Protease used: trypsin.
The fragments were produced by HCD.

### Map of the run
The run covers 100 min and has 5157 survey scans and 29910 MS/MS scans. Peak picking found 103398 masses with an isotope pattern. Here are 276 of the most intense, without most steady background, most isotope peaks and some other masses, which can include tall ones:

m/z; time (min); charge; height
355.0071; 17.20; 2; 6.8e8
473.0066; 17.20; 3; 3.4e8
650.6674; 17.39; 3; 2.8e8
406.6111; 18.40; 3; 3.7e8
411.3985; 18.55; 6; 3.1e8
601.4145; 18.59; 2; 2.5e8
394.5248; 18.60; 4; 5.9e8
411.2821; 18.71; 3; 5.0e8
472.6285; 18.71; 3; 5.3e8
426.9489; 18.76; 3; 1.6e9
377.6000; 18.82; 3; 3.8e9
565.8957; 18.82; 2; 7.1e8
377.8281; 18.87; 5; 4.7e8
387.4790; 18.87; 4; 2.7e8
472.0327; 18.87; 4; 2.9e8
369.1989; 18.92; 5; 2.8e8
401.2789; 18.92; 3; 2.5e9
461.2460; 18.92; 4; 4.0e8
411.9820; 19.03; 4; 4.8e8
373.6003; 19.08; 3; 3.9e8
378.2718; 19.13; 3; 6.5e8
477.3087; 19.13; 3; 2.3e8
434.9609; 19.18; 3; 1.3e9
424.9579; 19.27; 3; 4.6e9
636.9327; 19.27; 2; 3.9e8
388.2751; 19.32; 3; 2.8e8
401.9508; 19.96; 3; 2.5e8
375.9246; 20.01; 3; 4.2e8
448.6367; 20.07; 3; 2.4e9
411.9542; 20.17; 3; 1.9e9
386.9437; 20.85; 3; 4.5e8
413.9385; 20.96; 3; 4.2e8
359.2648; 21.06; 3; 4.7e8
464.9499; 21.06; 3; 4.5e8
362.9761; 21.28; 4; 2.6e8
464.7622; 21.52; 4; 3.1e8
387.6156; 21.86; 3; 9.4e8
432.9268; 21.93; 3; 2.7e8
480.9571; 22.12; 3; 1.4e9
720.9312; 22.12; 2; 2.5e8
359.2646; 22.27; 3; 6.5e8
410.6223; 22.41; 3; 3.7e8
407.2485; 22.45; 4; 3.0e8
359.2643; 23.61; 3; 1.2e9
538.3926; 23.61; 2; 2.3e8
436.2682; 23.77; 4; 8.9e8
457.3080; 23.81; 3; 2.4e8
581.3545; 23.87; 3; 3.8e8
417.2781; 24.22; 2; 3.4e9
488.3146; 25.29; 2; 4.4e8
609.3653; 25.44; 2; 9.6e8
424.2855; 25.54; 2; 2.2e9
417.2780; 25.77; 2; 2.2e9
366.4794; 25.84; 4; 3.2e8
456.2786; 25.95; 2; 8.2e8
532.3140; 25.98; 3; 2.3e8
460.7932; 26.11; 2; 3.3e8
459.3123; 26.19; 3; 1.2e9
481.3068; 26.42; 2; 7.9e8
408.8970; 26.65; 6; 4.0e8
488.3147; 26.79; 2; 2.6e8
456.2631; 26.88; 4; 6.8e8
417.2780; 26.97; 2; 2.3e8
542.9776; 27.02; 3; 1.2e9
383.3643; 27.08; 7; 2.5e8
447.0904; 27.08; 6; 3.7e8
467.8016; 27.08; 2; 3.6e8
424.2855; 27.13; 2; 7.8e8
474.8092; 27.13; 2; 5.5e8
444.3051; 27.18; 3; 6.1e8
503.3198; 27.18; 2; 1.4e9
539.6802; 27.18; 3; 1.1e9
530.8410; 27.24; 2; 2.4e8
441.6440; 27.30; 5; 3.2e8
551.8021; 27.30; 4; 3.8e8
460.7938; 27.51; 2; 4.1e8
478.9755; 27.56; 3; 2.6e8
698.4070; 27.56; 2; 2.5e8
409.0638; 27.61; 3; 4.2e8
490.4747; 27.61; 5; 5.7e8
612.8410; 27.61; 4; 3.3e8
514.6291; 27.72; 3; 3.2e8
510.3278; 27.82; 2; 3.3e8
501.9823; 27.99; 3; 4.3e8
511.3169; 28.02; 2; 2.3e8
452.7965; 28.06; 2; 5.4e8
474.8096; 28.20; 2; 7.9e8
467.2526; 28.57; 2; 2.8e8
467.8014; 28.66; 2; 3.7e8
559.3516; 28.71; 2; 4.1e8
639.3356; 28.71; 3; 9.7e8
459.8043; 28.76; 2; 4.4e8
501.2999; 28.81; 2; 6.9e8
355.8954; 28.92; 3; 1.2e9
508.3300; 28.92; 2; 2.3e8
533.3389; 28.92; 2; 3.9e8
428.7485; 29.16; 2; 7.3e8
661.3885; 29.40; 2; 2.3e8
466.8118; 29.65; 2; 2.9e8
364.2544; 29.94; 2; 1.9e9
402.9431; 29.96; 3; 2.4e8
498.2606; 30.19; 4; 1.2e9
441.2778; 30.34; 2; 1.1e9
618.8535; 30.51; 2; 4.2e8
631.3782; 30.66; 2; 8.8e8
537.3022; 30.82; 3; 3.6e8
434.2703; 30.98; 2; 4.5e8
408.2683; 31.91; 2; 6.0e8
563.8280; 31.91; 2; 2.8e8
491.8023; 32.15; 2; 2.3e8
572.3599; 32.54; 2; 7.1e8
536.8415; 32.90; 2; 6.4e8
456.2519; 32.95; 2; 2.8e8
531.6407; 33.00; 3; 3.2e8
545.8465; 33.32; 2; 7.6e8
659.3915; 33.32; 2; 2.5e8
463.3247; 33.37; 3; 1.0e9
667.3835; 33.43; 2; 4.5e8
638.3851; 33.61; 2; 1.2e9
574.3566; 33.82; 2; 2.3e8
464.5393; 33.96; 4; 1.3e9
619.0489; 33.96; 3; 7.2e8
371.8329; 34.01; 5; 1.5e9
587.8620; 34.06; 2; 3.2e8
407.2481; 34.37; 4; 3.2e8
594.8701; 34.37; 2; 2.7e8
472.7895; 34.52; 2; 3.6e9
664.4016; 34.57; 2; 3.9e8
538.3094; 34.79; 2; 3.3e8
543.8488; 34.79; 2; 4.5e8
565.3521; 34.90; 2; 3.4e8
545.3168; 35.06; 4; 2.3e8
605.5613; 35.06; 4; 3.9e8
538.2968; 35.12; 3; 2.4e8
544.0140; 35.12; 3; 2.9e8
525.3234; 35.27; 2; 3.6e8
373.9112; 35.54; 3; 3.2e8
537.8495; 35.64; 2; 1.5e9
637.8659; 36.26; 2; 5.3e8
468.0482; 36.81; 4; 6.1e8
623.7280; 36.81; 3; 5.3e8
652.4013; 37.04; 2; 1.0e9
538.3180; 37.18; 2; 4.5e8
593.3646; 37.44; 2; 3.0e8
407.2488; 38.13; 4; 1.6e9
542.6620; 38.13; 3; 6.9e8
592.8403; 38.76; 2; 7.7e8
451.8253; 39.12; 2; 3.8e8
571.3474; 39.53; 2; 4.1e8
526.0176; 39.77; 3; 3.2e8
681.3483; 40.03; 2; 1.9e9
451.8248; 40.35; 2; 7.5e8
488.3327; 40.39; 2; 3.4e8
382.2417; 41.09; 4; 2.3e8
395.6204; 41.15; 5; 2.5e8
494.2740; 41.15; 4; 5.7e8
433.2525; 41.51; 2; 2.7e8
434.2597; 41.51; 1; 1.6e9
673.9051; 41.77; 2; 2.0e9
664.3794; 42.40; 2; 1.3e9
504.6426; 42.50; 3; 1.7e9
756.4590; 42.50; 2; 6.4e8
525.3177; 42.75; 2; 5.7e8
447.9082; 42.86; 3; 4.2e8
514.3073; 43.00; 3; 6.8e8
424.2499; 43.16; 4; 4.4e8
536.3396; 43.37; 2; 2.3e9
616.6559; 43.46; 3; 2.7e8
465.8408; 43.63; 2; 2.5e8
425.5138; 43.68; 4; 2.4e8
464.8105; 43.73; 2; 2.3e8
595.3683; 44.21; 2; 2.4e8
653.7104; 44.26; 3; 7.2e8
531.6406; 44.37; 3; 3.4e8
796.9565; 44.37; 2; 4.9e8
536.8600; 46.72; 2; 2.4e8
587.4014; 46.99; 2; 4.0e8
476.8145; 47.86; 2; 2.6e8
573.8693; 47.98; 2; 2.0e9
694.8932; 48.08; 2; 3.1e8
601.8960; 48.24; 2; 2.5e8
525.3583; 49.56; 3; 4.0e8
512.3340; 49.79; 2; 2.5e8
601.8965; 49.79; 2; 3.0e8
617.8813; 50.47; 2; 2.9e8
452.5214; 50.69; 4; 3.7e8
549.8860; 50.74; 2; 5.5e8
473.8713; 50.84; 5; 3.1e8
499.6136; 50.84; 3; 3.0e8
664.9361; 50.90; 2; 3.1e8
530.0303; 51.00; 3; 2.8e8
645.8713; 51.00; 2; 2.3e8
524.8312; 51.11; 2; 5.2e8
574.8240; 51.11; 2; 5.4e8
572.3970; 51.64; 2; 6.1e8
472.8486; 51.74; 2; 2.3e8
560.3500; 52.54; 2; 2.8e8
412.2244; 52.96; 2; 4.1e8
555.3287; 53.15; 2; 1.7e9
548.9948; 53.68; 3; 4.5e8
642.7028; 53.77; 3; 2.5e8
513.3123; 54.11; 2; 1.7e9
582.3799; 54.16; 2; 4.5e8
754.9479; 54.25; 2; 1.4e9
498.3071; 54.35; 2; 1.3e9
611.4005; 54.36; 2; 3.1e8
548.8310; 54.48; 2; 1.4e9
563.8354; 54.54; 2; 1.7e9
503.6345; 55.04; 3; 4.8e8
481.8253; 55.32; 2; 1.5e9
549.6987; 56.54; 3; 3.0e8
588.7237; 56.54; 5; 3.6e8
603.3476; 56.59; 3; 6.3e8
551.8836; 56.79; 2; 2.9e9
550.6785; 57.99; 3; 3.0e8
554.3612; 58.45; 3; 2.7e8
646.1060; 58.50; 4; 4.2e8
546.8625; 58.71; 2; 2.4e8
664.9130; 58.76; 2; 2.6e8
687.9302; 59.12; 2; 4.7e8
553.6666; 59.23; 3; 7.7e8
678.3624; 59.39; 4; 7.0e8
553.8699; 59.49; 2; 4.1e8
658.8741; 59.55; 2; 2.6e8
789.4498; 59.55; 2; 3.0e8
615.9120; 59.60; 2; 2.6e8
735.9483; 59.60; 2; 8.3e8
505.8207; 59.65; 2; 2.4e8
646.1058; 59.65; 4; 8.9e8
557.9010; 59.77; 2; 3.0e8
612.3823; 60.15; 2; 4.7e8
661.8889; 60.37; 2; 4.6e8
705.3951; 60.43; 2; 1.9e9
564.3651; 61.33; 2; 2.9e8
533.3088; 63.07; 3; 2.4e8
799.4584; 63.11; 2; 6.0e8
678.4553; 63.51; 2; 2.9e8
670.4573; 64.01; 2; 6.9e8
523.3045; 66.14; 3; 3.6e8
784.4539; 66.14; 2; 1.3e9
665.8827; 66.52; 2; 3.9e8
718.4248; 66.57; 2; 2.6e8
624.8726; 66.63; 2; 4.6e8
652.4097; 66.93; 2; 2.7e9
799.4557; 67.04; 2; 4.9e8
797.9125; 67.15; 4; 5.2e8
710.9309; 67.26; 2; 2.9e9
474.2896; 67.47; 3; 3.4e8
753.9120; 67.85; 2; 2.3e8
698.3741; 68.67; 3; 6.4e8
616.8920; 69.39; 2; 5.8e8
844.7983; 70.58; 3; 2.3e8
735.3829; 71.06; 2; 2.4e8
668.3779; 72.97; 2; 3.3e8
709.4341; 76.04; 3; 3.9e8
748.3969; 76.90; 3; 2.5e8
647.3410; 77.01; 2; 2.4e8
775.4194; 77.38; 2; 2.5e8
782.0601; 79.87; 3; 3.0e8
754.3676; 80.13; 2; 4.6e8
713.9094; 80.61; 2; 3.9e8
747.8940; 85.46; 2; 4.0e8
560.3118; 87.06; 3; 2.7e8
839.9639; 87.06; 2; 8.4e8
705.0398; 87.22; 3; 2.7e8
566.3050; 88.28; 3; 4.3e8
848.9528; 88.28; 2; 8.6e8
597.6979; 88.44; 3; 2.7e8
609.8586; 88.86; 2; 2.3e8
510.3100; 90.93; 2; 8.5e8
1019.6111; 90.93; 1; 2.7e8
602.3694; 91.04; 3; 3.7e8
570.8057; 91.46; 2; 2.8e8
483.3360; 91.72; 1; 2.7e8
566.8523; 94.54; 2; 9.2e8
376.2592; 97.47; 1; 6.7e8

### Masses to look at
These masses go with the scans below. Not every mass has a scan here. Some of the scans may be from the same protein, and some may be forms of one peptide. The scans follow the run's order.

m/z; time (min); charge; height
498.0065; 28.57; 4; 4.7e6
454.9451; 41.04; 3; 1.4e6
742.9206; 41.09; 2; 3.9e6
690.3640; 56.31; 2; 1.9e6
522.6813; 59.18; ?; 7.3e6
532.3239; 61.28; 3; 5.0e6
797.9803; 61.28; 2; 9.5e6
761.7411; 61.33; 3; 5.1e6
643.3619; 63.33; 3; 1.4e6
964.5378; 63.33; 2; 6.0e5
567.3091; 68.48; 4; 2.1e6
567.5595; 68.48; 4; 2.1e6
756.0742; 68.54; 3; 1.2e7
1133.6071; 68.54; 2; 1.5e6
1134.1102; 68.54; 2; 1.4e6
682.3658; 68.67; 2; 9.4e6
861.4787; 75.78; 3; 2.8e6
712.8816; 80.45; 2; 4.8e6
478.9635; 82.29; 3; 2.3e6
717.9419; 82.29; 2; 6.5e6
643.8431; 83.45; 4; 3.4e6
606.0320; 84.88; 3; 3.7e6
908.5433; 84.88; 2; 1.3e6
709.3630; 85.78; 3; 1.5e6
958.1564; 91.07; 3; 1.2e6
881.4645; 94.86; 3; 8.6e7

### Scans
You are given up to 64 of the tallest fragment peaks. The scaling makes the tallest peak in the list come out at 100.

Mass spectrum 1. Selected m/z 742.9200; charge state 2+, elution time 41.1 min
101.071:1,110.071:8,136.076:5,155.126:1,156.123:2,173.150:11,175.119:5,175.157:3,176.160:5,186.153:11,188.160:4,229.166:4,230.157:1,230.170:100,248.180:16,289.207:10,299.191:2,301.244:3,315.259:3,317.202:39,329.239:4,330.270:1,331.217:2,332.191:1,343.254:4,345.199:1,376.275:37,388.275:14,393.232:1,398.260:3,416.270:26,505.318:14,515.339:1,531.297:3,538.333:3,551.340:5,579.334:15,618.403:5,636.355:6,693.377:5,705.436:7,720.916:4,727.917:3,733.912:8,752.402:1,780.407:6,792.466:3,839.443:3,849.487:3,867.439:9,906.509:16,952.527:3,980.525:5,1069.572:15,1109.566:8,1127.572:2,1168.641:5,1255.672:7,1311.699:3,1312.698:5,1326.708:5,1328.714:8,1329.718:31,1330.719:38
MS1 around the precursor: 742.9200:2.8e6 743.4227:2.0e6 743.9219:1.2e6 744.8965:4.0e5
Fragment matches:
376.275: y1 +K[TMT6plex]
505.318: y2 +E
618.403: y3 +I
705.436: y4 +S
792.466: y5 +S
849.487: y6 +G
906.509: y7 +G
1069.572: y8 +Y
1168.641: y9 +V
317.202: b1 +[TMT6plex]-S
416.270: b2 +V
579.334: b3 +Y
636.355: b4 +G
693.377: b5 +G
780.407: b6 +S
867.439: b7 +S
980.525: b8 +I
1109.566: b9 +E
398.260: b2-H2O
289.207: a1
388.275: a2
551.340: a3
839.443: a7
952.527: a8
733.912: precursor-H2O²⁺
136.076: imm Y
230.170: tag ion
Call: [TMT6plex]-SVYGGSSIEK[TMT6plex] (0.99)

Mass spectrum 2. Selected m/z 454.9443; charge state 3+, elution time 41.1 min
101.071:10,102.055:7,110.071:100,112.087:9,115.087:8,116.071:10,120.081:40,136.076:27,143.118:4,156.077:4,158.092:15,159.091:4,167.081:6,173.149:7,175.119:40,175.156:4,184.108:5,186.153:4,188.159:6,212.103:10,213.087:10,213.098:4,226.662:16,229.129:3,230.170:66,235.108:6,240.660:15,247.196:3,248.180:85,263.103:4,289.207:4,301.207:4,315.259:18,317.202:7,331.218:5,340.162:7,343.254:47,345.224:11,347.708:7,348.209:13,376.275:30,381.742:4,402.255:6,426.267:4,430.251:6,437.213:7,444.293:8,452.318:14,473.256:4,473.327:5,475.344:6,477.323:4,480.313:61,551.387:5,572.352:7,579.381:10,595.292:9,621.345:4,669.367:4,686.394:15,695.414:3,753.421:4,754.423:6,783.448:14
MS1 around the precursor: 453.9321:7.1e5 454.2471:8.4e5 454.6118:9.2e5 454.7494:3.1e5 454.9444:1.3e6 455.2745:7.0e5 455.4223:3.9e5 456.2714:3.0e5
Fragment matches:
175.119: y1 +R
345.224: y3 +GI
444.293: y4 +V
572.352: y5 +Q
686.394: y6 +N
783.448: y7 +P
343.254: b1 +[TMT6plex]-L
480.313: b2 +H
240.660: b2²⁺
579.381: b3 +V
158.092: y1-NH3
669.367: y6-NH3
315.259: a1
452.318: a2
551.387: a3
184.108: internal PN-CO
212.103: internal PN
340.162: internal PNQ
101.071: imm Q
110.071: imm H
112.087: imm R-NH3
230.170: tag ion
Call: [TMT6plex]-LHVPNQVGIR picked at isotope +1 (0.99)

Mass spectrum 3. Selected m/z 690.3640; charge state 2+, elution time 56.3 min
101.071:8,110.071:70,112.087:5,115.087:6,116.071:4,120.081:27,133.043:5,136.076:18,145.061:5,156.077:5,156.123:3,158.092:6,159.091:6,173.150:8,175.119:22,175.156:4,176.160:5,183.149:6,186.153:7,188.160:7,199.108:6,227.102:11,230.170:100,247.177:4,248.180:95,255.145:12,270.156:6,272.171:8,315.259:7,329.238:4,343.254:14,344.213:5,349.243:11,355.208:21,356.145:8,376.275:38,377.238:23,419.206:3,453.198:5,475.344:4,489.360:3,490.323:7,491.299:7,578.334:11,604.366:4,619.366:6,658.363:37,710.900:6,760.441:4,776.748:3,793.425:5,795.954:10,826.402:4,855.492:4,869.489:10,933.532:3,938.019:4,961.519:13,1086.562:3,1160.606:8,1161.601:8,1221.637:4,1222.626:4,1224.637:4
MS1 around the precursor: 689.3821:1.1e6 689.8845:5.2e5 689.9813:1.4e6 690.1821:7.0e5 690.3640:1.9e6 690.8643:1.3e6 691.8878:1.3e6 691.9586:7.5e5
Fragment matches:
175.119: y1 +R
272.171: y2 +P
419.206: y3 +M[Oxidation]
377.238: b1 +[TMT6plex]-F
490.323: b2 +L
604.366: b4 +GG
961.519: b7 +IED
158.092: y1-NH3
255.145: y2-NH3
355.208: y3-CH4SO
826.402: y8-CH4SO
349.243: a1
658.363: precursor-CH4SO²⁺
112.087: imm R-NH3
120.081: imm F
230.170: tag ion
Call: [TMT6plex]-FLGGIEDM[Oxidation]PR (0.99)

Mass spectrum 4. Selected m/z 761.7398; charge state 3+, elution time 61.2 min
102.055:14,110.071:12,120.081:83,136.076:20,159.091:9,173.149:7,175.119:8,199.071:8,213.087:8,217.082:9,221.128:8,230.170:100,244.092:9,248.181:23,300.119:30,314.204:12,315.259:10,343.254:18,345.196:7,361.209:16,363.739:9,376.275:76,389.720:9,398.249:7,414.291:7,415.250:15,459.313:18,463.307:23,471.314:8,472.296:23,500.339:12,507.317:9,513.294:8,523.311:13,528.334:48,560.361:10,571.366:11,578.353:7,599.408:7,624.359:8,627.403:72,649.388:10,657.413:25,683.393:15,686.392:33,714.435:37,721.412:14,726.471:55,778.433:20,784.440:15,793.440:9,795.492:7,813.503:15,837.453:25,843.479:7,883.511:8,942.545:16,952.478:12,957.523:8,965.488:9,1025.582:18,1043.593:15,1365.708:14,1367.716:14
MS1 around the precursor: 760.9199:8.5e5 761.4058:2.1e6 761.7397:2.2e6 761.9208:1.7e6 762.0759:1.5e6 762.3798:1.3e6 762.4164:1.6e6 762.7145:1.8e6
Fragment matches:
376.275: y1 +K[TMT6plex]
523.311: y2 +M[Oxidation]
624.359: y3 +T
721.412: y4 +P
361.209: y4²⁺
778.433: y5 +G
389.720: y5²⁺
415.250: b2 +[TMT6plex]-AN
528.334: b3 +L
627.403: b4 +V
726.471: b5 +V
813.503: b6 +S
942.545: b7 +E
1043.593: b8 +T
459.313: y2-CH4SO
560.361: y3-CH4SO
657.413: y4-CH4SO
714.435: y5-CH4SO
843.479: y6-CH4SO
957.523: y7-CH4SO
795.492: b6-H2O
1025.582: b8-H2O
500.339: a3
599.408: a4
199.071: internal SE-H2O
217.082: internal SE
244.092: internal NE
102.055: imm E
120.081: imm F
230.170: tag ion
Call: [TMT6plex]-ANLVVSETFANEGPTM[Oxidation]K[TMT6plex] picked at isotope +1 (0.85); or [TMT6plex]-ANLVVSETFAN[Deamidated]EGPTM[Oxidation]K[TMT6plex] (0.10)

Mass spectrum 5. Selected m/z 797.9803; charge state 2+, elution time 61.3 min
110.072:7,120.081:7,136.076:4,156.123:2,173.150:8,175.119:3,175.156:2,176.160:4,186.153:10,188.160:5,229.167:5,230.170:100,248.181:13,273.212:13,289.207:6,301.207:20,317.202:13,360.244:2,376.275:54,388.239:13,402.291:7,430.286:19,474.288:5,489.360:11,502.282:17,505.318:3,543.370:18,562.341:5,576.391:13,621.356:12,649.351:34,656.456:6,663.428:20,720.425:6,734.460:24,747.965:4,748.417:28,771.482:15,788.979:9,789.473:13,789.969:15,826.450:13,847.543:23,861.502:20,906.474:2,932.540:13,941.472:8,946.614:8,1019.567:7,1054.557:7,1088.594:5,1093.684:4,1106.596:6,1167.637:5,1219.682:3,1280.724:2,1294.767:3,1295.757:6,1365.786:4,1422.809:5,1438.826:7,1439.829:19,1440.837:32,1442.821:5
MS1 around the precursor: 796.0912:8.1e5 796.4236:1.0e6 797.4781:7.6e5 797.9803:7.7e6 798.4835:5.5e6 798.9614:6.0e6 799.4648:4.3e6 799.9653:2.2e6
Fragment matches:
376.275: y1 +K[TMT6plex]
489.360: y2 +I
576.391: y3 +S
663.428: y4 +S
734.460: y5 +A
847.543: y6 +L
946.614: y7 +V
1093.684: y8 +F
1294.767: y10 +SN
301.207: b1 +[TMT6plex]-A
388.239: b2 +S
502.282: b3 +N
649.351: b4 +F
748.417: b5 +V
861.502: b6 +L
932.540: b7 +A
1019.567: b8 +S
1106.596: b9 +S
1219.682: b10 +I
1088.594: b9-H2O
273.212: a1
360.244: a2
474.288: a3
621.356: a4
720.425: a5
788.979: precursor-H2O²⁺
789.473: precursor-NH3²⁺
120.081: imm F
230.170: tag ion
789.969: precursor-NH3²⁺ 13C
Call: [TMT6plex]-ASNFVLASSIK[TMT6plex] (0.99)
Further peaks fit a co-eluting peptide: [TMT6plex]-SIIIDYTGEK[TMT6plex] (2+), giving b2 430.286, y2 505.318, b3 543.370, y3 562.341, b4 656.456, b5 771.482, y5 826.450, y6 941.472, y7 1054.557, y8 1167.637, y9 1280.724

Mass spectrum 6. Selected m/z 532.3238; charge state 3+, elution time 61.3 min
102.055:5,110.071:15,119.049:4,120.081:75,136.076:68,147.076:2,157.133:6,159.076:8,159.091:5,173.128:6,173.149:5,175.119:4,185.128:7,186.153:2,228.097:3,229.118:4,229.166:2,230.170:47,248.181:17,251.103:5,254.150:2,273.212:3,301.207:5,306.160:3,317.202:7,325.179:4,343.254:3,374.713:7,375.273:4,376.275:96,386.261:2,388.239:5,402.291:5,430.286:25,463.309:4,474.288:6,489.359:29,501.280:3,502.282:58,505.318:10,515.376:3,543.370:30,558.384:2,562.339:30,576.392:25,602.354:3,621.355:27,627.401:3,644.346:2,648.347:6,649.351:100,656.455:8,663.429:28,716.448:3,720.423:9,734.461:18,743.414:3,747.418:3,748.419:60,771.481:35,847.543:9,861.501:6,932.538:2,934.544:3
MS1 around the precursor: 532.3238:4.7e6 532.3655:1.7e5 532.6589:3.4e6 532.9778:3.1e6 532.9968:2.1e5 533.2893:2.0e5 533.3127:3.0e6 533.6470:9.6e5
The same neutral mass as scan 5, at another charge and at about the same time. Shared peaks include that scan's b6, b7, y1, y2, y3, y4, y5 and y6.
Fragment matches:
376.275: y1 +K[TMT6plex]
489.359: y2 +I
576.392: y3 +S
663.429: y4 +S
734.461: y5 +A
847.543: y6 +L
301.207: b1 +[TMT6plex]-A
388.239: b2 +S
502.282: b3 +N
649.351: b4 +F
748.419: b5 +V
861.501: b6 +L
932.538: b7 +A
558.384: y3-H2O
716.448: y5-H2O
273.212: a1
474.288: a3
621.355: a4
720.423: a5
157.133: internal LA-CO
159.076: internal AS
185.128: internal LA
120.081: imm F
230.170: tag ion
Call: [TMT6plex]-ASNFVLASSIK[TMT6plex] (0.99)

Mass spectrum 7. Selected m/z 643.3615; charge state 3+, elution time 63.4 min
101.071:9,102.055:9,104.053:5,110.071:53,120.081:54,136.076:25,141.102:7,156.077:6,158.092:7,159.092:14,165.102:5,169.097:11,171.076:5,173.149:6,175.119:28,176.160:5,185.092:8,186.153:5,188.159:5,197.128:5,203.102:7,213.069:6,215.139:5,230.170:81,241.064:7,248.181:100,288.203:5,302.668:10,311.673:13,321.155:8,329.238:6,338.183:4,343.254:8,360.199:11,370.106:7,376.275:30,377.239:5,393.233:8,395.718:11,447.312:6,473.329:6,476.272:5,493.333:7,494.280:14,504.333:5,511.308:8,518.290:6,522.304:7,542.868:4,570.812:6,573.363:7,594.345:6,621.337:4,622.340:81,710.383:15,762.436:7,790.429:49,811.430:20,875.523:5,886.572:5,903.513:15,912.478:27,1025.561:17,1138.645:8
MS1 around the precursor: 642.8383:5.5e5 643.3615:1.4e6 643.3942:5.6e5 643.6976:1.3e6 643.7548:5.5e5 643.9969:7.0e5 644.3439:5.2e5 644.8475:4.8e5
Fragment matches:
175.119: y1 +R
338.183: y2 +Y
522.304: y4 +AI
710.383: y6 +ST
811.430: y7 +T
912.478: y8 +T
1025.561: y9 +L
1138.645: y10 +I
393.233: b1 +[TMT6plex]-Y
494.280: b2 +T
622.340: b3 +Q
790.429: b5 +PA
903.513: b6 +I
158.092: y1-NH3
321.155: y2-NH3
476.272: b2-H2O
594.345: a3
762.436: a5
875.523: a6
101.071: imm Q
136.076: imm Y
230.170: tag ion
Call: [TMT6plex]-YTQPAILTTSTAIYR (0.99)

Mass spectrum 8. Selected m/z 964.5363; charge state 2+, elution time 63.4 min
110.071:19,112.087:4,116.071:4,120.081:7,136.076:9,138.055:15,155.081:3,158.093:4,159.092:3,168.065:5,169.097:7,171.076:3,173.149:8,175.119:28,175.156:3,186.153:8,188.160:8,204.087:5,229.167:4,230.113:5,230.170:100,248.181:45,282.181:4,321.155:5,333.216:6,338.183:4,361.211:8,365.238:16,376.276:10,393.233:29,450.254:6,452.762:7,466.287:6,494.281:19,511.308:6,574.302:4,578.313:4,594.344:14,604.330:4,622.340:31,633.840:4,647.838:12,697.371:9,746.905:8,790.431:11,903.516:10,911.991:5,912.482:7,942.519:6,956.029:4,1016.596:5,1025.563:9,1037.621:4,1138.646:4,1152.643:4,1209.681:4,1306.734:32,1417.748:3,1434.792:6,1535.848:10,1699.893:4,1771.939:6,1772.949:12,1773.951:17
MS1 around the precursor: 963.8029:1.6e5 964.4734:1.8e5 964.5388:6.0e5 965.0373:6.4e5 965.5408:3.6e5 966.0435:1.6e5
Same neutral mass as scan 7, at another charge and at about the same time. Shared peaks include scan 7's b3, b5, b6, y1, y2, y8, y9 and y10.
Fragment matches:
175.119: y1 +R
338.183: y2 +Y
912.482: y8
1025.563: y9 +L
1138.646: y10 +I
1209.681: y11 +A
1306.734: y12 +P
1434.792: y13 +Q
1535.848: y14 +T
393.233: b1 +[TMT6plex]-Y
494.281: b2 +T
622.340: b3 +Q
790.431: b5 +PA
903.516: b6 +I
1016.596: b7 +L
158.093: y1-NH3
321.155: y2-NH3
604.330: b3-H2O
365.238: a1
466.287: a2
594.344: a3
956.029: precursor-NH3²⁺
169.097: internal PA
230.113: internal TQ
282.181: internal PAI
112.087: imm R-NH3
136.076: imm Y
230.170: tag ion
Call: [TMT6plex]-YTQPAILTTSTAIYR (0.99)

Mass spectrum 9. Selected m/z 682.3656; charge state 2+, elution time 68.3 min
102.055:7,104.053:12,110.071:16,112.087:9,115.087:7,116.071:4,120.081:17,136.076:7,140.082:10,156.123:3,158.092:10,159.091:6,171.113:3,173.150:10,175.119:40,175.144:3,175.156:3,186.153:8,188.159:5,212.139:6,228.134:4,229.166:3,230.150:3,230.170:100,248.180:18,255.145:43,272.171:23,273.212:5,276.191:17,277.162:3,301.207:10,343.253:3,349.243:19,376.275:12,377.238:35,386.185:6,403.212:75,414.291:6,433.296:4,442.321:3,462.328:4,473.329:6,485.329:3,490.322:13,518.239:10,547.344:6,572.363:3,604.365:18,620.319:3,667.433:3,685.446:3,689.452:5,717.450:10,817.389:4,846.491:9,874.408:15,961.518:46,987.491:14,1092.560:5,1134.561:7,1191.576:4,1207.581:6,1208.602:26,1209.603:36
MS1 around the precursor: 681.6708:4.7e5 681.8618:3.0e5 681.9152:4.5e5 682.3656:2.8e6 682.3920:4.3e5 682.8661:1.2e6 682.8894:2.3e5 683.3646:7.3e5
Against scan 3, this peptide measures about 16.00 Da lighter. Recurring here: scan 3's b1, b2, b4, b7, y1 and y2. Shifted by that mass: scan 3's y3 to 403.212.
Fragment matches:
175.119: y1 +R
272.171: y2 +P
403.212: y3 +M
518.239: y4 +D
817.389: y7 +GIE
874.408: y8 +G
987.491: y9 +L
377.238: b1 +[TMT6plex]-F
490.322: b2 +L
547.344: b3 +G
604.365: b4 +G
717.450: b5 +I
846.491: b6 +E
961.518: b7 +D
1092.560: b8 +M
158.092: y1-NH3
255.145: y2-NH3
386.185: y3-NH3
349.243: a1
462.328: a2
689.452: a5
171.113: internal LG
228.134: internal LGG
102.055: imm E
104.053: imm M
112.087: imm R-NH3
120.081: imm F
230.170: tag ion
Call: [TMT6plex]-FLGGIEDMPR (0.99)

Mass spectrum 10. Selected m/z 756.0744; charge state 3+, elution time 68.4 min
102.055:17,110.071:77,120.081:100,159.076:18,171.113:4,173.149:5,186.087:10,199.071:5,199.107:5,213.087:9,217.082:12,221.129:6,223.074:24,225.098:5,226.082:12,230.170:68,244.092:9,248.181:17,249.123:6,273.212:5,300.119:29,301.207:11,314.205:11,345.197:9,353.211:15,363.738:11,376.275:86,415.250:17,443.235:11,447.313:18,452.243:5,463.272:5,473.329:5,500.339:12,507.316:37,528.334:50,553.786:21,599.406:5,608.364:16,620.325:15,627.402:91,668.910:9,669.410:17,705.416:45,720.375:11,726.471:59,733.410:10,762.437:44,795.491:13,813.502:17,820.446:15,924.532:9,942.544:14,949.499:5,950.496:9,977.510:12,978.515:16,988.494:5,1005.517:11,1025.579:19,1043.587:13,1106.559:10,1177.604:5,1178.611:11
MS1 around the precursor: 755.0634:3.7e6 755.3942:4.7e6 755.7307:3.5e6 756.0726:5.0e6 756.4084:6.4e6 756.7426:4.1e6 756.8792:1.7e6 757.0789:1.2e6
Fragment matches:
376.275: y1 +K[TMT6plex]
507.316: y2 +M
608.364: y3 +T
705.416: y4 +P
353.211: y4²⁺
762.437: y5 +G
1005.517: y7 +NE
301.207: b1 +[TMT6plex]-A
415.250: b2 +N
528.334: b3 +L
627.402: b4 +V
726.471: b5 +V
813.502: b6 +S
942.544: b7 +E
1043.587: b8 +T
988.494: y7-NH3
795.491: b6-H2O
924.532: b7-H2O
1025.579: b8-H2O
273.212: a1
500.339: a3
599.406: a4
171.113: internal PT-CO
186.087: internal AN
199.071: internal SE-H2O
199.107: internal PT
217.082: internal SE
221.129: internal TF-CO
226.082: internal NE-H2O
244.092: internal NE
249.123: internal TF
102.055: imm E
120.081: imm F
230.170: tag ion
Call: [TMT6plex]-ANLVVSETFANEGPTMK[TMT6plex] (0.99)

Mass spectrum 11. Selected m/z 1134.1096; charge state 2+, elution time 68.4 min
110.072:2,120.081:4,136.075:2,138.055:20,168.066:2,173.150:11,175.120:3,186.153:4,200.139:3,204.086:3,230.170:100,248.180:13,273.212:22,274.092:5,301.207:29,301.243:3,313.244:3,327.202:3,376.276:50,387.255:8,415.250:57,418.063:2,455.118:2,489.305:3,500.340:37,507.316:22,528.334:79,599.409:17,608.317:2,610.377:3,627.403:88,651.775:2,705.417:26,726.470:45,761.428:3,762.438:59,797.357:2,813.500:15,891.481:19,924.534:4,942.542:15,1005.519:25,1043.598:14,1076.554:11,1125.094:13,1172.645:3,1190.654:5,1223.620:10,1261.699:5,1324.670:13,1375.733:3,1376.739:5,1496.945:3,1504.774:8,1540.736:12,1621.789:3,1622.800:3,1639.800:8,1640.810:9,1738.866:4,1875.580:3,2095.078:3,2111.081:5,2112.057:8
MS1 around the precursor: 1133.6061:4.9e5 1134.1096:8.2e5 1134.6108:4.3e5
Fragment matches:
376.276: y1 +K[TMT6plex]
507.316: y2 +M
705.417: y4 +PT
762.438: y5 +G
891.481: y6 +E
1005.519: y7 +N
1076.554: y8 +A
1223.620: y9 +F
1324.670: y10 +T
1540.736: y12 +SE
1639.800: y13 +V
1738.866: y14 +V
301.207: b1 +[TMT6plex]-A
415.250: b2 +N
528.334: b3 +L
627.403: b4 +V
726.470: b5 +V
813.500: b6 +S
942.542: b7 +E
1043.598: b8 +T
1190.654: b9 +F
1261.699: b10 +A
1375.733: b11 +N
1504.774: b12 +E
489.305: y2-H2O
1621.789: y13-H2O
1622.800: y13-NH3
610.377: b4-NH3
924.534: b7-H2O
1172.645: b9-H2O
273.212: a1
387.255: a2
500.340: a3
599.409: a4
1125.094: precursor-NH3²⁺
327.202: internal NLV
120.081: imm F
230.170: tag ion
1376.739: b11 13C
1640.810: y13 13C
Call: [TMT6plex]-ANLVVSETFANEGPTMK[TMT6plex] picked at isotope +1 (0.99)

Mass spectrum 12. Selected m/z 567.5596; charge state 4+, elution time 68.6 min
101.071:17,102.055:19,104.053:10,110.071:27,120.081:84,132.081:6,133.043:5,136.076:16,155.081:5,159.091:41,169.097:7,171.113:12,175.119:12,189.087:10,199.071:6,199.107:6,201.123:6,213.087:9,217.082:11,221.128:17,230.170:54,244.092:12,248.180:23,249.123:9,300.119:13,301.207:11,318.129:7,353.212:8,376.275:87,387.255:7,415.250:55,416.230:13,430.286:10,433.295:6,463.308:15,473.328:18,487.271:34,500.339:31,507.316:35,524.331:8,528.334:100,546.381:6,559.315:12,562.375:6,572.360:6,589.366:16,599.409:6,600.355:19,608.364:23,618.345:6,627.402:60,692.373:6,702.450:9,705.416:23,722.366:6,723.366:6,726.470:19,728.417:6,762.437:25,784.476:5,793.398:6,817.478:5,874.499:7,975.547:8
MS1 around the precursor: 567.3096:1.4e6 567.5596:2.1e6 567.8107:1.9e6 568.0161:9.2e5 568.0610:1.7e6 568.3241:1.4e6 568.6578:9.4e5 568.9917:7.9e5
Fragment matches:
376.275: y1 +K[TMT6plex]
507.316: y2 +M
608.364: y3 +T
705.416: y4 +P
353.212: y4²⁺
762.437: y5 +G
301.207: b1 +[TMT6plex]-A
415.250: b2 +N
528.334: b3 +L
627.402: b4 +V
726.470: b5 +V
387.255: a2
500.339: a3
599.409: a4
155.081: internal GP
171.113: internal PT-CO
189.087: internal SE-CO
199.071: internal SE-H2O
199.107: internal PT
217.082: internal SE
221.128: internal TF-CO
244.092: internal NE
249.123: internal TF
300.119: internal SET-H2O
318.129: internal SET
102.055: imm E
104.053: imm M
120.081: imm F
230.170: tag ion
Call: [TMT6plex]-ANLVVSETFANEGPTMK[TMT6plex] picked at isotope +1 (0.98)

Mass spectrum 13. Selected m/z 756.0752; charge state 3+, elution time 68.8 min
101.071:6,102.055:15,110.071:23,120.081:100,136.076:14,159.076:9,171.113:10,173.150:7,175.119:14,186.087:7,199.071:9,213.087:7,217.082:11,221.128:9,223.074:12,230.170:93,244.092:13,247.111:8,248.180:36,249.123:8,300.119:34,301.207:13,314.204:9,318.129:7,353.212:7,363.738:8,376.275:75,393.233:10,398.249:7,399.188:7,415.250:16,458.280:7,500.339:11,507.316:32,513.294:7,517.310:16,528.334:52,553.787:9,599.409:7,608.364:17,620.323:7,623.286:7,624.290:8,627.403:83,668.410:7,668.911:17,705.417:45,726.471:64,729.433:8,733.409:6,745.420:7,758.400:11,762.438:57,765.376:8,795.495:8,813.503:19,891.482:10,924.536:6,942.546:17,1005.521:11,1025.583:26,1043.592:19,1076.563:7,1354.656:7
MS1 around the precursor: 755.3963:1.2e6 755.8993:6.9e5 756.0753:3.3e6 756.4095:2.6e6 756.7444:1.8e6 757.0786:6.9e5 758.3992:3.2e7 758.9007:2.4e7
Same precursor as scan 10 and at about the same time. The peaks in common include scan 10's b8, y1, y2, y3, y4, y4²⁺, y5 and y7.
Fragment matches:
376.275: y1 +K[TMT6plex]
507.316: y2 +M
608.364: y3 +T
705.417: y4 +P
353.212: y4²⁺
762.438: y5 +G
891.482: y6 +E
1005.521: y7 +N
1076.563: y8 +A
301.207: b1 +[TMT6plex]-A
415.250: b2 +N
528.334: b3 +L
627.403: b4 +V
726.471: b5 +V
813.503: b6 +S
942.546: b7 +E
1043.592: b8 +T
795.495: b6-H2O
924.536: b7-H2O
1025.583: b8-H2O
500.339: a3
599.409: a4
186.087: internal AN
199.071: internal SE-H2O
217.082: internal SE
221.128: internal TF-CO
244.092: internal NE
249.123: internal TF
300.119: internal SET-H2O
318.129: internal SET
102.055: imm E
120.081: imm F
230.170: tag ion
Call: [TMT6plex]-ANLVVSETFANEGPTMK[TMT6plex] (0.99)

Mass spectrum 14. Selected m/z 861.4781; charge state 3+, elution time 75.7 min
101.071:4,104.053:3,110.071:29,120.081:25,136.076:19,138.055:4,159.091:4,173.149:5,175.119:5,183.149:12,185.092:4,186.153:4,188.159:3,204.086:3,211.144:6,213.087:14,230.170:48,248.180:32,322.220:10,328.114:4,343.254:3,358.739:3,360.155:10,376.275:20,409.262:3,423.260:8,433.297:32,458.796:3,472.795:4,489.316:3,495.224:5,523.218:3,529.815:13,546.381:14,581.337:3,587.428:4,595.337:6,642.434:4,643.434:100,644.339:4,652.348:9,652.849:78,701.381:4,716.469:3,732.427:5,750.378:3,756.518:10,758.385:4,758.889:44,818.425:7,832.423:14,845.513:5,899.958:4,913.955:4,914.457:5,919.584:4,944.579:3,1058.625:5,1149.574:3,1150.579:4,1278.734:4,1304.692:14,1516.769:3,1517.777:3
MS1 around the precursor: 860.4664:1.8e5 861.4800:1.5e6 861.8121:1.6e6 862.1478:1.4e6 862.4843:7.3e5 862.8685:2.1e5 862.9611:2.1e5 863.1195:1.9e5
Fragment matches:
376.275: y1 +K[TMT6plex]
433.297: y2 +G
546.381: y3 +L
643.434: y4 +P
322.220: y4²⁺
756.518: y5 +I
919.584: y6 +Y
1278.734: y9 +PDF
587.428: b1 +[TMT6plex]-K[TMT6plex]
716.469: b2 +E
358.739: b2²⁺
845.513: b3 +E
423.260: b3²⁺
944.579: b4 +V
472.795: b4²⁺
1058.625: b5 +N
529.815: b5²⁺
595.337: b6²⁺ +M
1304.692: b7 +D
652.849: b7²⁺
701.381: b8²⁺ +P
1516.769: b9 +D
758.889: b9²⁺
832.423: b10²⁺ +F
913.955: b11²⁺ +Y
644.339: b7-NH3²⁺
750.378: b9-NH3²⁺
183.149: internal IP-CO
185.092: internal DP-CO
211.144: internal IP
213.087: internal DP
328.114: internal DPD
360.155: internal PDF
523.218: internal PDFY
104.053: imm M
120.081: imm F
136.076: imm Y
230.170: tag ion
914.457: b11²⁺ 13C
1517.777: b9 13C
Call: [TMT6plex]-K[TMT6plex]EEVNMDPDFYIPLGK[TMT6plex] (0.99)

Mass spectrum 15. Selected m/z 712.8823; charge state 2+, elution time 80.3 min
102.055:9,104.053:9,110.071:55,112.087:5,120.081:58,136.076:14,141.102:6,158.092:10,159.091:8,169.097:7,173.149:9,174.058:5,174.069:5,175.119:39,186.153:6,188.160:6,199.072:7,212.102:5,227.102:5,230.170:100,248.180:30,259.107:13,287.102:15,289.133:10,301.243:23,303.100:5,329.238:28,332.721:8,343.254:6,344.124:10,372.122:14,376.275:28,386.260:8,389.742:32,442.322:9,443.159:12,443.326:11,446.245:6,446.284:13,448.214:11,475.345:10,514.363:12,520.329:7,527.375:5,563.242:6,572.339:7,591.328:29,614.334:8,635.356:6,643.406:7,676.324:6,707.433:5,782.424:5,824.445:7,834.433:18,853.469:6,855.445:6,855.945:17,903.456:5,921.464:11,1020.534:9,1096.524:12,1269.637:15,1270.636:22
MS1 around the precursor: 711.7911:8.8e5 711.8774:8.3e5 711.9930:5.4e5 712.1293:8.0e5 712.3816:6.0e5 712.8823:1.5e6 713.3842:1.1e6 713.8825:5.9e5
Fragment matches:
175.119: y1 +R
591.328: y5
1096.524: y9
329.238: b1 +[TMT6plex]-V
386.260: b2 +G
572.339: b3 +W
834.433: b5 +FD
921.464: b6 +S
1020.534: b7 +V
158.092: y1-NH3
289.133: y2-NH3
903.456: b6-H2O
301.243: a1
104.053: imm M
112.087: imm R-NH3
120.081: imm F
159.091: imm W
230.170: tag ion
Call: [TMT6plex]-VGWFDSVVMR (0.99)

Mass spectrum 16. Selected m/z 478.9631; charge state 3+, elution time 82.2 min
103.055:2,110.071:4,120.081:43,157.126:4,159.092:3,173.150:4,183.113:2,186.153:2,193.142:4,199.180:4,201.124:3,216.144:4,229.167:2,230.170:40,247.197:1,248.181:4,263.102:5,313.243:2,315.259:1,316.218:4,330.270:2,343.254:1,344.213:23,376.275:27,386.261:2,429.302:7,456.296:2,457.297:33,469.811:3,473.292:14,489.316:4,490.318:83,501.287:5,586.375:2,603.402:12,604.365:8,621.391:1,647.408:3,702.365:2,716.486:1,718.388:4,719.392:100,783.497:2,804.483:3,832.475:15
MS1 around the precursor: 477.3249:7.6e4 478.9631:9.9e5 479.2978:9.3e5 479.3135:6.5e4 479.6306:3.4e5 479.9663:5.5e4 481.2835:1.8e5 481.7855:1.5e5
Fragment matches:
376.275: y1 +K[TMT6plex]
490.318: y2 +N
603.402: y3 +I
716.486: y4 +L
344.213: b1 +[TMT6plex]-N
457.297: b2 +L
604.365: b3 +F
719.392: b4 +D
832.475: b5 +L
586.375: y3-NH3
702.365: b4-NH3
316.218: a1
429.302: a2
804.483: a5
263.102: internal FD
120.081: imm F
230.170: tag ion
Call: [TMT6plex]-NLFDLINK[TMT6plex] (0.98)

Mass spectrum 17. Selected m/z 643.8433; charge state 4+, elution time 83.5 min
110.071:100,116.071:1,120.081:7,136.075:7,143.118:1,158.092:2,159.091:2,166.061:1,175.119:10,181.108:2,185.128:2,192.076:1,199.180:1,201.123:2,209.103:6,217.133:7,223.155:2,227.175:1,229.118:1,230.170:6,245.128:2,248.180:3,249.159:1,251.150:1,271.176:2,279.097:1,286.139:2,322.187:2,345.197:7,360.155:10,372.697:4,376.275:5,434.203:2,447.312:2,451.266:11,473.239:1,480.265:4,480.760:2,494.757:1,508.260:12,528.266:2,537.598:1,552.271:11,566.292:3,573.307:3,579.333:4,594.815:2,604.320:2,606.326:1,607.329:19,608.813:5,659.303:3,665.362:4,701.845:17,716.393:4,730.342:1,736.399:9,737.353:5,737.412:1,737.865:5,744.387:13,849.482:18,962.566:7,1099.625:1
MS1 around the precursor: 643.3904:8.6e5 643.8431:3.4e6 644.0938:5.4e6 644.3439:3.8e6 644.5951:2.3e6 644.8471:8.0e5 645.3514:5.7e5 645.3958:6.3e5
Fragment matches:
175.119: y1 +R
451.266: y3 +YL
566.292: y4 +D
665.362: y5 +V
736.399: y6 +A
849.482: y7 +L
962.566: y8 +I
1099.625: y9 +H
345.197: b1 +[TMT6plex]-D
508.260: b2 +Y
607.329: b3 +V
744.387: b4 +H
372.697: b4²⁺
494.757: b6²⁺ +PF
552.271: b7²⁺ +D
608.813: b8²⁺ +L
701.845: b10²⁺ +AD
537.598: b12³⁺ +AH
158.092: y1-NH3
271.176: y2-NH3
480.265: a2
579.333: a3
716.393: a4
181.108: internal AH-CO
185.128: internal LA
199.180: internal IL-CO
201.123: internal DL-CO
209.103: internal AH
217.133: internal PF-CO
223.155: internal HI-CO
227.175: internal IL
229.118: internal DL
245.128: internal PF
251.150: internal HI
279.097: internal DY
286.139: internal AVD
322.187: internal AHI
360.155: internal PFD
473.239: internal PFDL
659.303: internal PFDLAD
110.071: imm H
120.081: imm F
136.075: imm Y
230.170: tag ion
Call: [TMT6plex]-DYVHPFDLADAHILAVDYLR (0.99)

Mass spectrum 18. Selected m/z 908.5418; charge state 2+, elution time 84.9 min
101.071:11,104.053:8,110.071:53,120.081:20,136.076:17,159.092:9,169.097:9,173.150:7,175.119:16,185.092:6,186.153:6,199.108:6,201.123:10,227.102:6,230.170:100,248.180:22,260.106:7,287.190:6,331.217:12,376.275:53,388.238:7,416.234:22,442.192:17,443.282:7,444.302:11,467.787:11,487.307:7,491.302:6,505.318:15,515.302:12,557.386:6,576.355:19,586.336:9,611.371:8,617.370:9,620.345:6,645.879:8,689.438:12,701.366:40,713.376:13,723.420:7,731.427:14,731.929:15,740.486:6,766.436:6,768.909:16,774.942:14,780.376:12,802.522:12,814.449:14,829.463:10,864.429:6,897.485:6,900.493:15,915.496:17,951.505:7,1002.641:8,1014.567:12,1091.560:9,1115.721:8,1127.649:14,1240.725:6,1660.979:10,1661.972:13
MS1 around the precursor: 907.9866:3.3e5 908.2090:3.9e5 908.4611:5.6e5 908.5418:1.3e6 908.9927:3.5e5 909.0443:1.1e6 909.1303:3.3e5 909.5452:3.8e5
Fragment matches:
376.275: y1 +K[TMT6plex]
505.318: y2 +E
576.355: y3 +A
689.438: y4 +L
802.522: y5 +L
1002.641: y7 +TV
1115.721: y8 +L
287.190: b1 +[TMT6plex]-G
416.234: b2 +E
515.302: b3 +V
586.336: b4 +A
701.366: b5 +D
814.449: b6 +L
915.496: b7 +T
1014.567: b8 +V
1127.649: b9 +L
1240.725: b10 +L
897.485: b7-H2O
388.238: a2
487.307: a3
230.170: tag ion
Call: [TMT6plex]-GEVADLTVLLAEK[TMT6plex] (0.99)

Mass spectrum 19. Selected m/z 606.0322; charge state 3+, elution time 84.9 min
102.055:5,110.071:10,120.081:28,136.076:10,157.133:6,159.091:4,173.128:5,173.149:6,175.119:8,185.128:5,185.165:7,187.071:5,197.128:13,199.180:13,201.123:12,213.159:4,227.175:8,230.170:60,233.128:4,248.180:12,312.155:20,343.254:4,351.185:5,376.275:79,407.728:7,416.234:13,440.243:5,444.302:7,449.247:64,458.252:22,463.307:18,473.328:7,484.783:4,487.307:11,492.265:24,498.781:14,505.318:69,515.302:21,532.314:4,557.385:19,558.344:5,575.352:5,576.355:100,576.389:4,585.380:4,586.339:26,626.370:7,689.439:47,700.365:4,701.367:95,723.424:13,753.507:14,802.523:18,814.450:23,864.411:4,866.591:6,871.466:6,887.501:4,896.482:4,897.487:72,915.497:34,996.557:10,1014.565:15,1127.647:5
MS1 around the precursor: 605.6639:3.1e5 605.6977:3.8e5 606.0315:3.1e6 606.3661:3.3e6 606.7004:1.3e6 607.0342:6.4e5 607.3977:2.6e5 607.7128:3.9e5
Same neutral mass as scan 18, at another charge and at about the same time. Shared peaks include that scan's b7, b8, b9, y1, y2, y3, y4 and y5.
Fragment matches:
376.275: y1 +K[TMT6plex]
505.318: y2 +E
576.355: y3 +A
689.439: y4 +L
802.523: y5 +L
416.234: b2 +[TMT6plex]-GE
515.302: b3 +V
586.339: b4 +A
701.367: b5 +D
814.450: b6 +L
915.497: b7 +T
1014.565: b8 +V
1127.647: b9 +L
558.344: y3-H2O
897.487: b7-H2O
996.557: b8-H2O
487.307: a3
887.501: a7
157.133: internal LA-CO
173.128: internal TV-CO
185.128: internal LA
185.165: internal VL-CO
187.071: internal AD
199.180: internal LL-CO
201.123: internal TV
213.159: internal VL
227.175: internal LL
102.055: imm E
230.170: tag ion
Call: [TMT6plex]-GEVADLTVLLAEK[TMT6plex] (0.99)

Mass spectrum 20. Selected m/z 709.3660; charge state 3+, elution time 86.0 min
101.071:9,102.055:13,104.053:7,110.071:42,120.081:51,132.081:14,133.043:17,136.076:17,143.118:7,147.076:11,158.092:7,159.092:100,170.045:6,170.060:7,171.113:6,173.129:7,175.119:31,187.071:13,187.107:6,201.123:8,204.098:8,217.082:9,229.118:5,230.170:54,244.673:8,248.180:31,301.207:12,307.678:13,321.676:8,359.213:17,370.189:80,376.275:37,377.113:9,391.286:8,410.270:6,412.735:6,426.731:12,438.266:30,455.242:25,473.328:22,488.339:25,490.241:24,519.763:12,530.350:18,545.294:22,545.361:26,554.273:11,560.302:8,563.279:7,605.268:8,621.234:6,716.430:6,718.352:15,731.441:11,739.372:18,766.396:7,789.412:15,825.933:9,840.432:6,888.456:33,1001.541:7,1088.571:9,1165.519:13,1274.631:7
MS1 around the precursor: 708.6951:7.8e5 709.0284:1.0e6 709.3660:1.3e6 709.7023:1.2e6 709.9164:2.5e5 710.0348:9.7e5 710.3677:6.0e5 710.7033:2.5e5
Fragment matches:
175.119: y1 +R
490.241: y3 +WE
605.268: y4 +D
718.352: y5 +L
888.456: y7 +GI
1001.541: y8 +L
1088.571: y9 +S
1274.631: y11 +GE
301.207: b1 +[TMT6plex]-A
438.266: b2 +H
739.372: b4 +WD
370.189: b4²⁺
426.731: b5²⁺ +L
455.242: b6²⁺ +G
519.763: b7²⁺ +E
563.279: b8²⁺ +S
158.092: y1-NH3
554.273: b8-H2O²⁺
410.270: a2
143.118: internal LG-CO
171.113: internal LG
173.129: internal SL-CO
187.071: internal GE
201.123: internal SL
217.082: internal ES
229.118: internal DL
102.055: imm E
110.071: imm H
159.092: imm W
230.170: tag ion
Call: [TMT6plex]-AHWDLGESLGILDWER (0.99)

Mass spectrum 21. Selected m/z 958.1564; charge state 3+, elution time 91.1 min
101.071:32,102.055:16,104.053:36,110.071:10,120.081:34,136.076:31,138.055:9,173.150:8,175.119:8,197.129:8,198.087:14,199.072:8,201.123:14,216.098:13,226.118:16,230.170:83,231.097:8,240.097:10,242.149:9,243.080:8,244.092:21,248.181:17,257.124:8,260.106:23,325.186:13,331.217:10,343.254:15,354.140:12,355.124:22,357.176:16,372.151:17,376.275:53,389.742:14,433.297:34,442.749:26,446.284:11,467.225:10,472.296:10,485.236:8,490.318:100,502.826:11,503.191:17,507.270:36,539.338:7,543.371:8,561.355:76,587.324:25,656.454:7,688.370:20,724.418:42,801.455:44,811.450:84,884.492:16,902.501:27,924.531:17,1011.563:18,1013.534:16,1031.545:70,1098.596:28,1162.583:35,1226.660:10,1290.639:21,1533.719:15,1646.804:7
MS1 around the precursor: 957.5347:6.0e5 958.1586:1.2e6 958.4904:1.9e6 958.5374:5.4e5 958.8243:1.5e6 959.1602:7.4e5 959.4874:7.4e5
Fragment matches:
376.275: y1 +K[TMT6plex]
433.297: y2 +G
490.318: y3 +G
561.355: y4 +A
724.418: y5 +Y
811.450: y6 +S
924.531: y7 +I
1011.563: y8 +S
1098.596: y9 +S
1226.660: y10 +Q
343.254: b1 +[TMT6plex]-L
472.296: b2 +E
587.324: b3 +D
688.370: b4 +T
801.455: b5 +L
902.501: b6 +T
1031.545: b7 +E
1162.583: b8 +M
1290.639: b9 +Q
1533.719: b11 +QD
1646.804: b12 +L
884.492: b6-H2O
1013.534: b7-H2O
198.087: internal QS-H2O
201.123: internal SI
216.098: internal QS
231.097: internal TE
242.149: internal LQ
244.092: internal QD
257.124: internal QQ
260.106: internal MQ
357.176: internal QDL
372.151: internal QQD
485.236: internal QQDL
503.191: internal MQQD
101.071: imm Q
102.055: imm E
104.053: imm M
136.076: imm Y
230.170: tag ion
Call: [TMT6plex]-LEDTLTEMQQDLQSSISYAGGK[TMT6plex] (0.99)

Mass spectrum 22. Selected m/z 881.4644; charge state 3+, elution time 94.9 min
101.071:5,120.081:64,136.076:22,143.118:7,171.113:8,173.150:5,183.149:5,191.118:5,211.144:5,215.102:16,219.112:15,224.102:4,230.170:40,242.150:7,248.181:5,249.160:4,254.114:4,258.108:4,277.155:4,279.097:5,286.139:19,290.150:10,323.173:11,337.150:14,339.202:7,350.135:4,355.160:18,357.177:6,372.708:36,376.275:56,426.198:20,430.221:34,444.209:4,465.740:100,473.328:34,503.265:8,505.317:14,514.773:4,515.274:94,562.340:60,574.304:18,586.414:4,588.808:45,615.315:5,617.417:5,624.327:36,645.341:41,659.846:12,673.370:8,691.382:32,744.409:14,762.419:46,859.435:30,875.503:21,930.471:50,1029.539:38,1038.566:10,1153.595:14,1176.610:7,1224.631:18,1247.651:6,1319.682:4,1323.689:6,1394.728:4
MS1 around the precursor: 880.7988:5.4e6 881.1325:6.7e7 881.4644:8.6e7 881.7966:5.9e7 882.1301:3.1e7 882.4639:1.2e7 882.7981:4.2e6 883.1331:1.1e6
Fragment matches:
376.275: y1 +K[TMT6plex]
505.317: y2 +E
562.340: y3 +G
691.382: y4 +E
762.419: y5 +A
875.503: y6 +L
1038.566: y7 +Y
1153.595: y8 +D
1224.631: y9 +A
1323.689: y10 +V
1394.728: y11 +A
503.265: b3 +[TMT6plex]-DSA
574.304: b4 +A
645.341: b5 +A
744.409: b6 +V
859.435: b7 +D
930.471: b8 +A
1029.539: b9 +V
1176.610: b10 +F
1247.651: b11 +A
673.370: y4-H2O
372.708: y5-H2O²⁺
143.118: internal AV-CO
171.113: internal AV
191.118: internal FA-CO
215.102: internal VD
219.112: internal FA
242.150: internal AAV
249.160: internal YL-CO
258.108: internal AEG
277.155: internal YL
279.097: internal DY
286.139: internal AVD
290.150: internal FAA
350.135: internal ADY
357.177: internal AAVD
120.081: imm F
136.076: imm Y
230.170: tag ion
Call: [TMT6plex]-DSAAAVDAVFAAVADYLAEGEK[TMT6plex] picked at isotope +1 (0.99)

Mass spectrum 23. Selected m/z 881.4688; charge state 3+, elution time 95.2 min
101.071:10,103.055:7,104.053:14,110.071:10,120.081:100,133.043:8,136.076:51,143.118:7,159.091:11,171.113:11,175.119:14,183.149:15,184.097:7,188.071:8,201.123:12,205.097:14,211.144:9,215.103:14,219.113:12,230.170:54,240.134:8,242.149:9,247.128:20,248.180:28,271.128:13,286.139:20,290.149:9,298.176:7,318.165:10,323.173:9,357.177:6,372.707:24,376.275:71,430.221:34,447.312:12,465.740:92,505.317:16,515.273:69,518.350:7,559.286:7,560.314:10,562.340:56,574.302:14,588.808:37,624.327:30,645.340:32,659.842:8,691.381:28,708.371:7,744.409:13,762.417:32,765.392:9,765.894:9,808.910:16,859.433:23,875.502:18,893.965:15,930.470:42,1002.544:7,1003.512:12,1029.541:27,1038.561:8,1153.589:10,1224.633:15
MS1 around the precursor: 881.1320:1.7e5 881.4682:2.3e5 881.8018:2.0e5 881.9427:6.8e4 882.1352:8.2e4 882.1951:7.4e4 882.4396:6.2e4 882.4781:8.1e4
Fragment matches:
376.275: y1 +K[TMT6plex]
505.317: y2 +E
562.340: y3 +G
691.381: y4 +E
762.417: y5 +A
875.502: y6 +L
1038.561: y7 +Y
1153.589: y8 +D
1224.633: y9 +A
574.302: b4
645.340: b5 +A
744.409: b6 +V
859.433: b7 +D
930.470: b8 +A
1029.541: b9 +V
372.707: y5-H2O²⁺
143.118: internal AV-CO
171.113: internal AV
215.103: internal VD
219.113: internal FA
242.149: internal AAV
286.139: internal AVD
290.149: internal FAA
357.177: internal AAVD
120.081: imm F
136.076: imm Y
230.170: tag ion
Call: [TMT6plex]-DSAAAVDAVFAAVADYLAEGEK[TMT6plex] picked at isotope +1 (0.99)

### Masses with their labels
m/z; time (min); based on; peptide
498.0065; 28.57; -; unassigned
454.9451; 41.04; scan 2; [TMT6plex]-LHVPNQVGIR picked at isotope +1
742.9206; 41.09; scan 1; [TMT6plex]-SVYGGSSIEK[TMT6plex]
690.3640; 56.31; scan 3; [TMT6plex]-FLGGIEDM[Oxidation]PR
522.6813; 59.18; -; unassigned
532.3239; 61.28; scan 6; [TMT6plex]-ASNFVLASSIK[TMT6plex]
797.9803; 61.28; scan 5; [TMT6plex]-ASNFVLASSIK[TMT6plex]
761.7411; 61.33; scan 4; [TMT6plex]-ANLVVSETFANEGPTM[Oxidation]K[TMT6plex] picked at isotope +1
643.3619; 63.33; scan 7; [TMT6plex]-YTQPAILTTSTAIYR
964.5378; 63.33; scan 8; [TMT6plex]-YTQPAILTTSTAIYR
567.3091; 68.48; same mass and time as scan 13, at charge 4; [TMT6plex]-ANLVVSETFANEGPTMK[TMT6plex]
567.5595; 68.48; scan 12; [TMT6plex]-ANLVVSETFANEGPTMK[TMT6plex] picked at isotope +1
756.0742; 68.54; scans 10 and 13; [TMT6plex]-ANLVVSETFANEGPTMK[TMT6plex]
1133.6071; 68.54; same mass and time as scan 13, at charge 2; [TMT6plex]-ANLVVSETFANEGPTMK[TMT6plex]
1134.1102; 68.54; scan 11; [TMT6plex]-ANLVVSETFANEGPTMK[TMT6plex] picked at isotope +1
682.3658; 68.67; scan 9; [TMT6plex]-FLGGIEDMPR
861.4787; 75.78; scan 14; [TMT6plex]-K[TMT6plex]EEVNMDPDFYIPLGK[TMT6plex]
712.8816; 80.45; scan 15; [TMT6plex]-VGWFDSVVMR
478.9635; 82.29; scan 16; [TMT6plex]-NLFDLINK[TMT6plex]
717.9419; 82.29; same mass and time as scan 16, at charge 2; [TMT6plex]-NLFDLINK[TMT6plex]
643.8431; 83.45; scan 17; [TMT6plex]-DYVHPFDLADAHILAVDYLR
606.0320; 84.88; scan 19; [TMT6plex]-GEVADLTVLLAEK[TMT6plex]
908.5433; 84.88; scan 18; [TMT6plex]-GEVADLTVLLAEK[TMT6plex]
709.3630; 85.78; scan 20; [TMT6plex]-AHWDLGESLGILDWER
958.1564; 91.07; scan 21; [TMT6plex]-LEDTLTEMQQDLQSSISYAGGK[TMT6plex]
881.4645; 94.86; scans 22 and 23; [TMT6plex]-DSAAAVDAVFAAVADYLAEGEK[TMT6plex] picked at isotope +1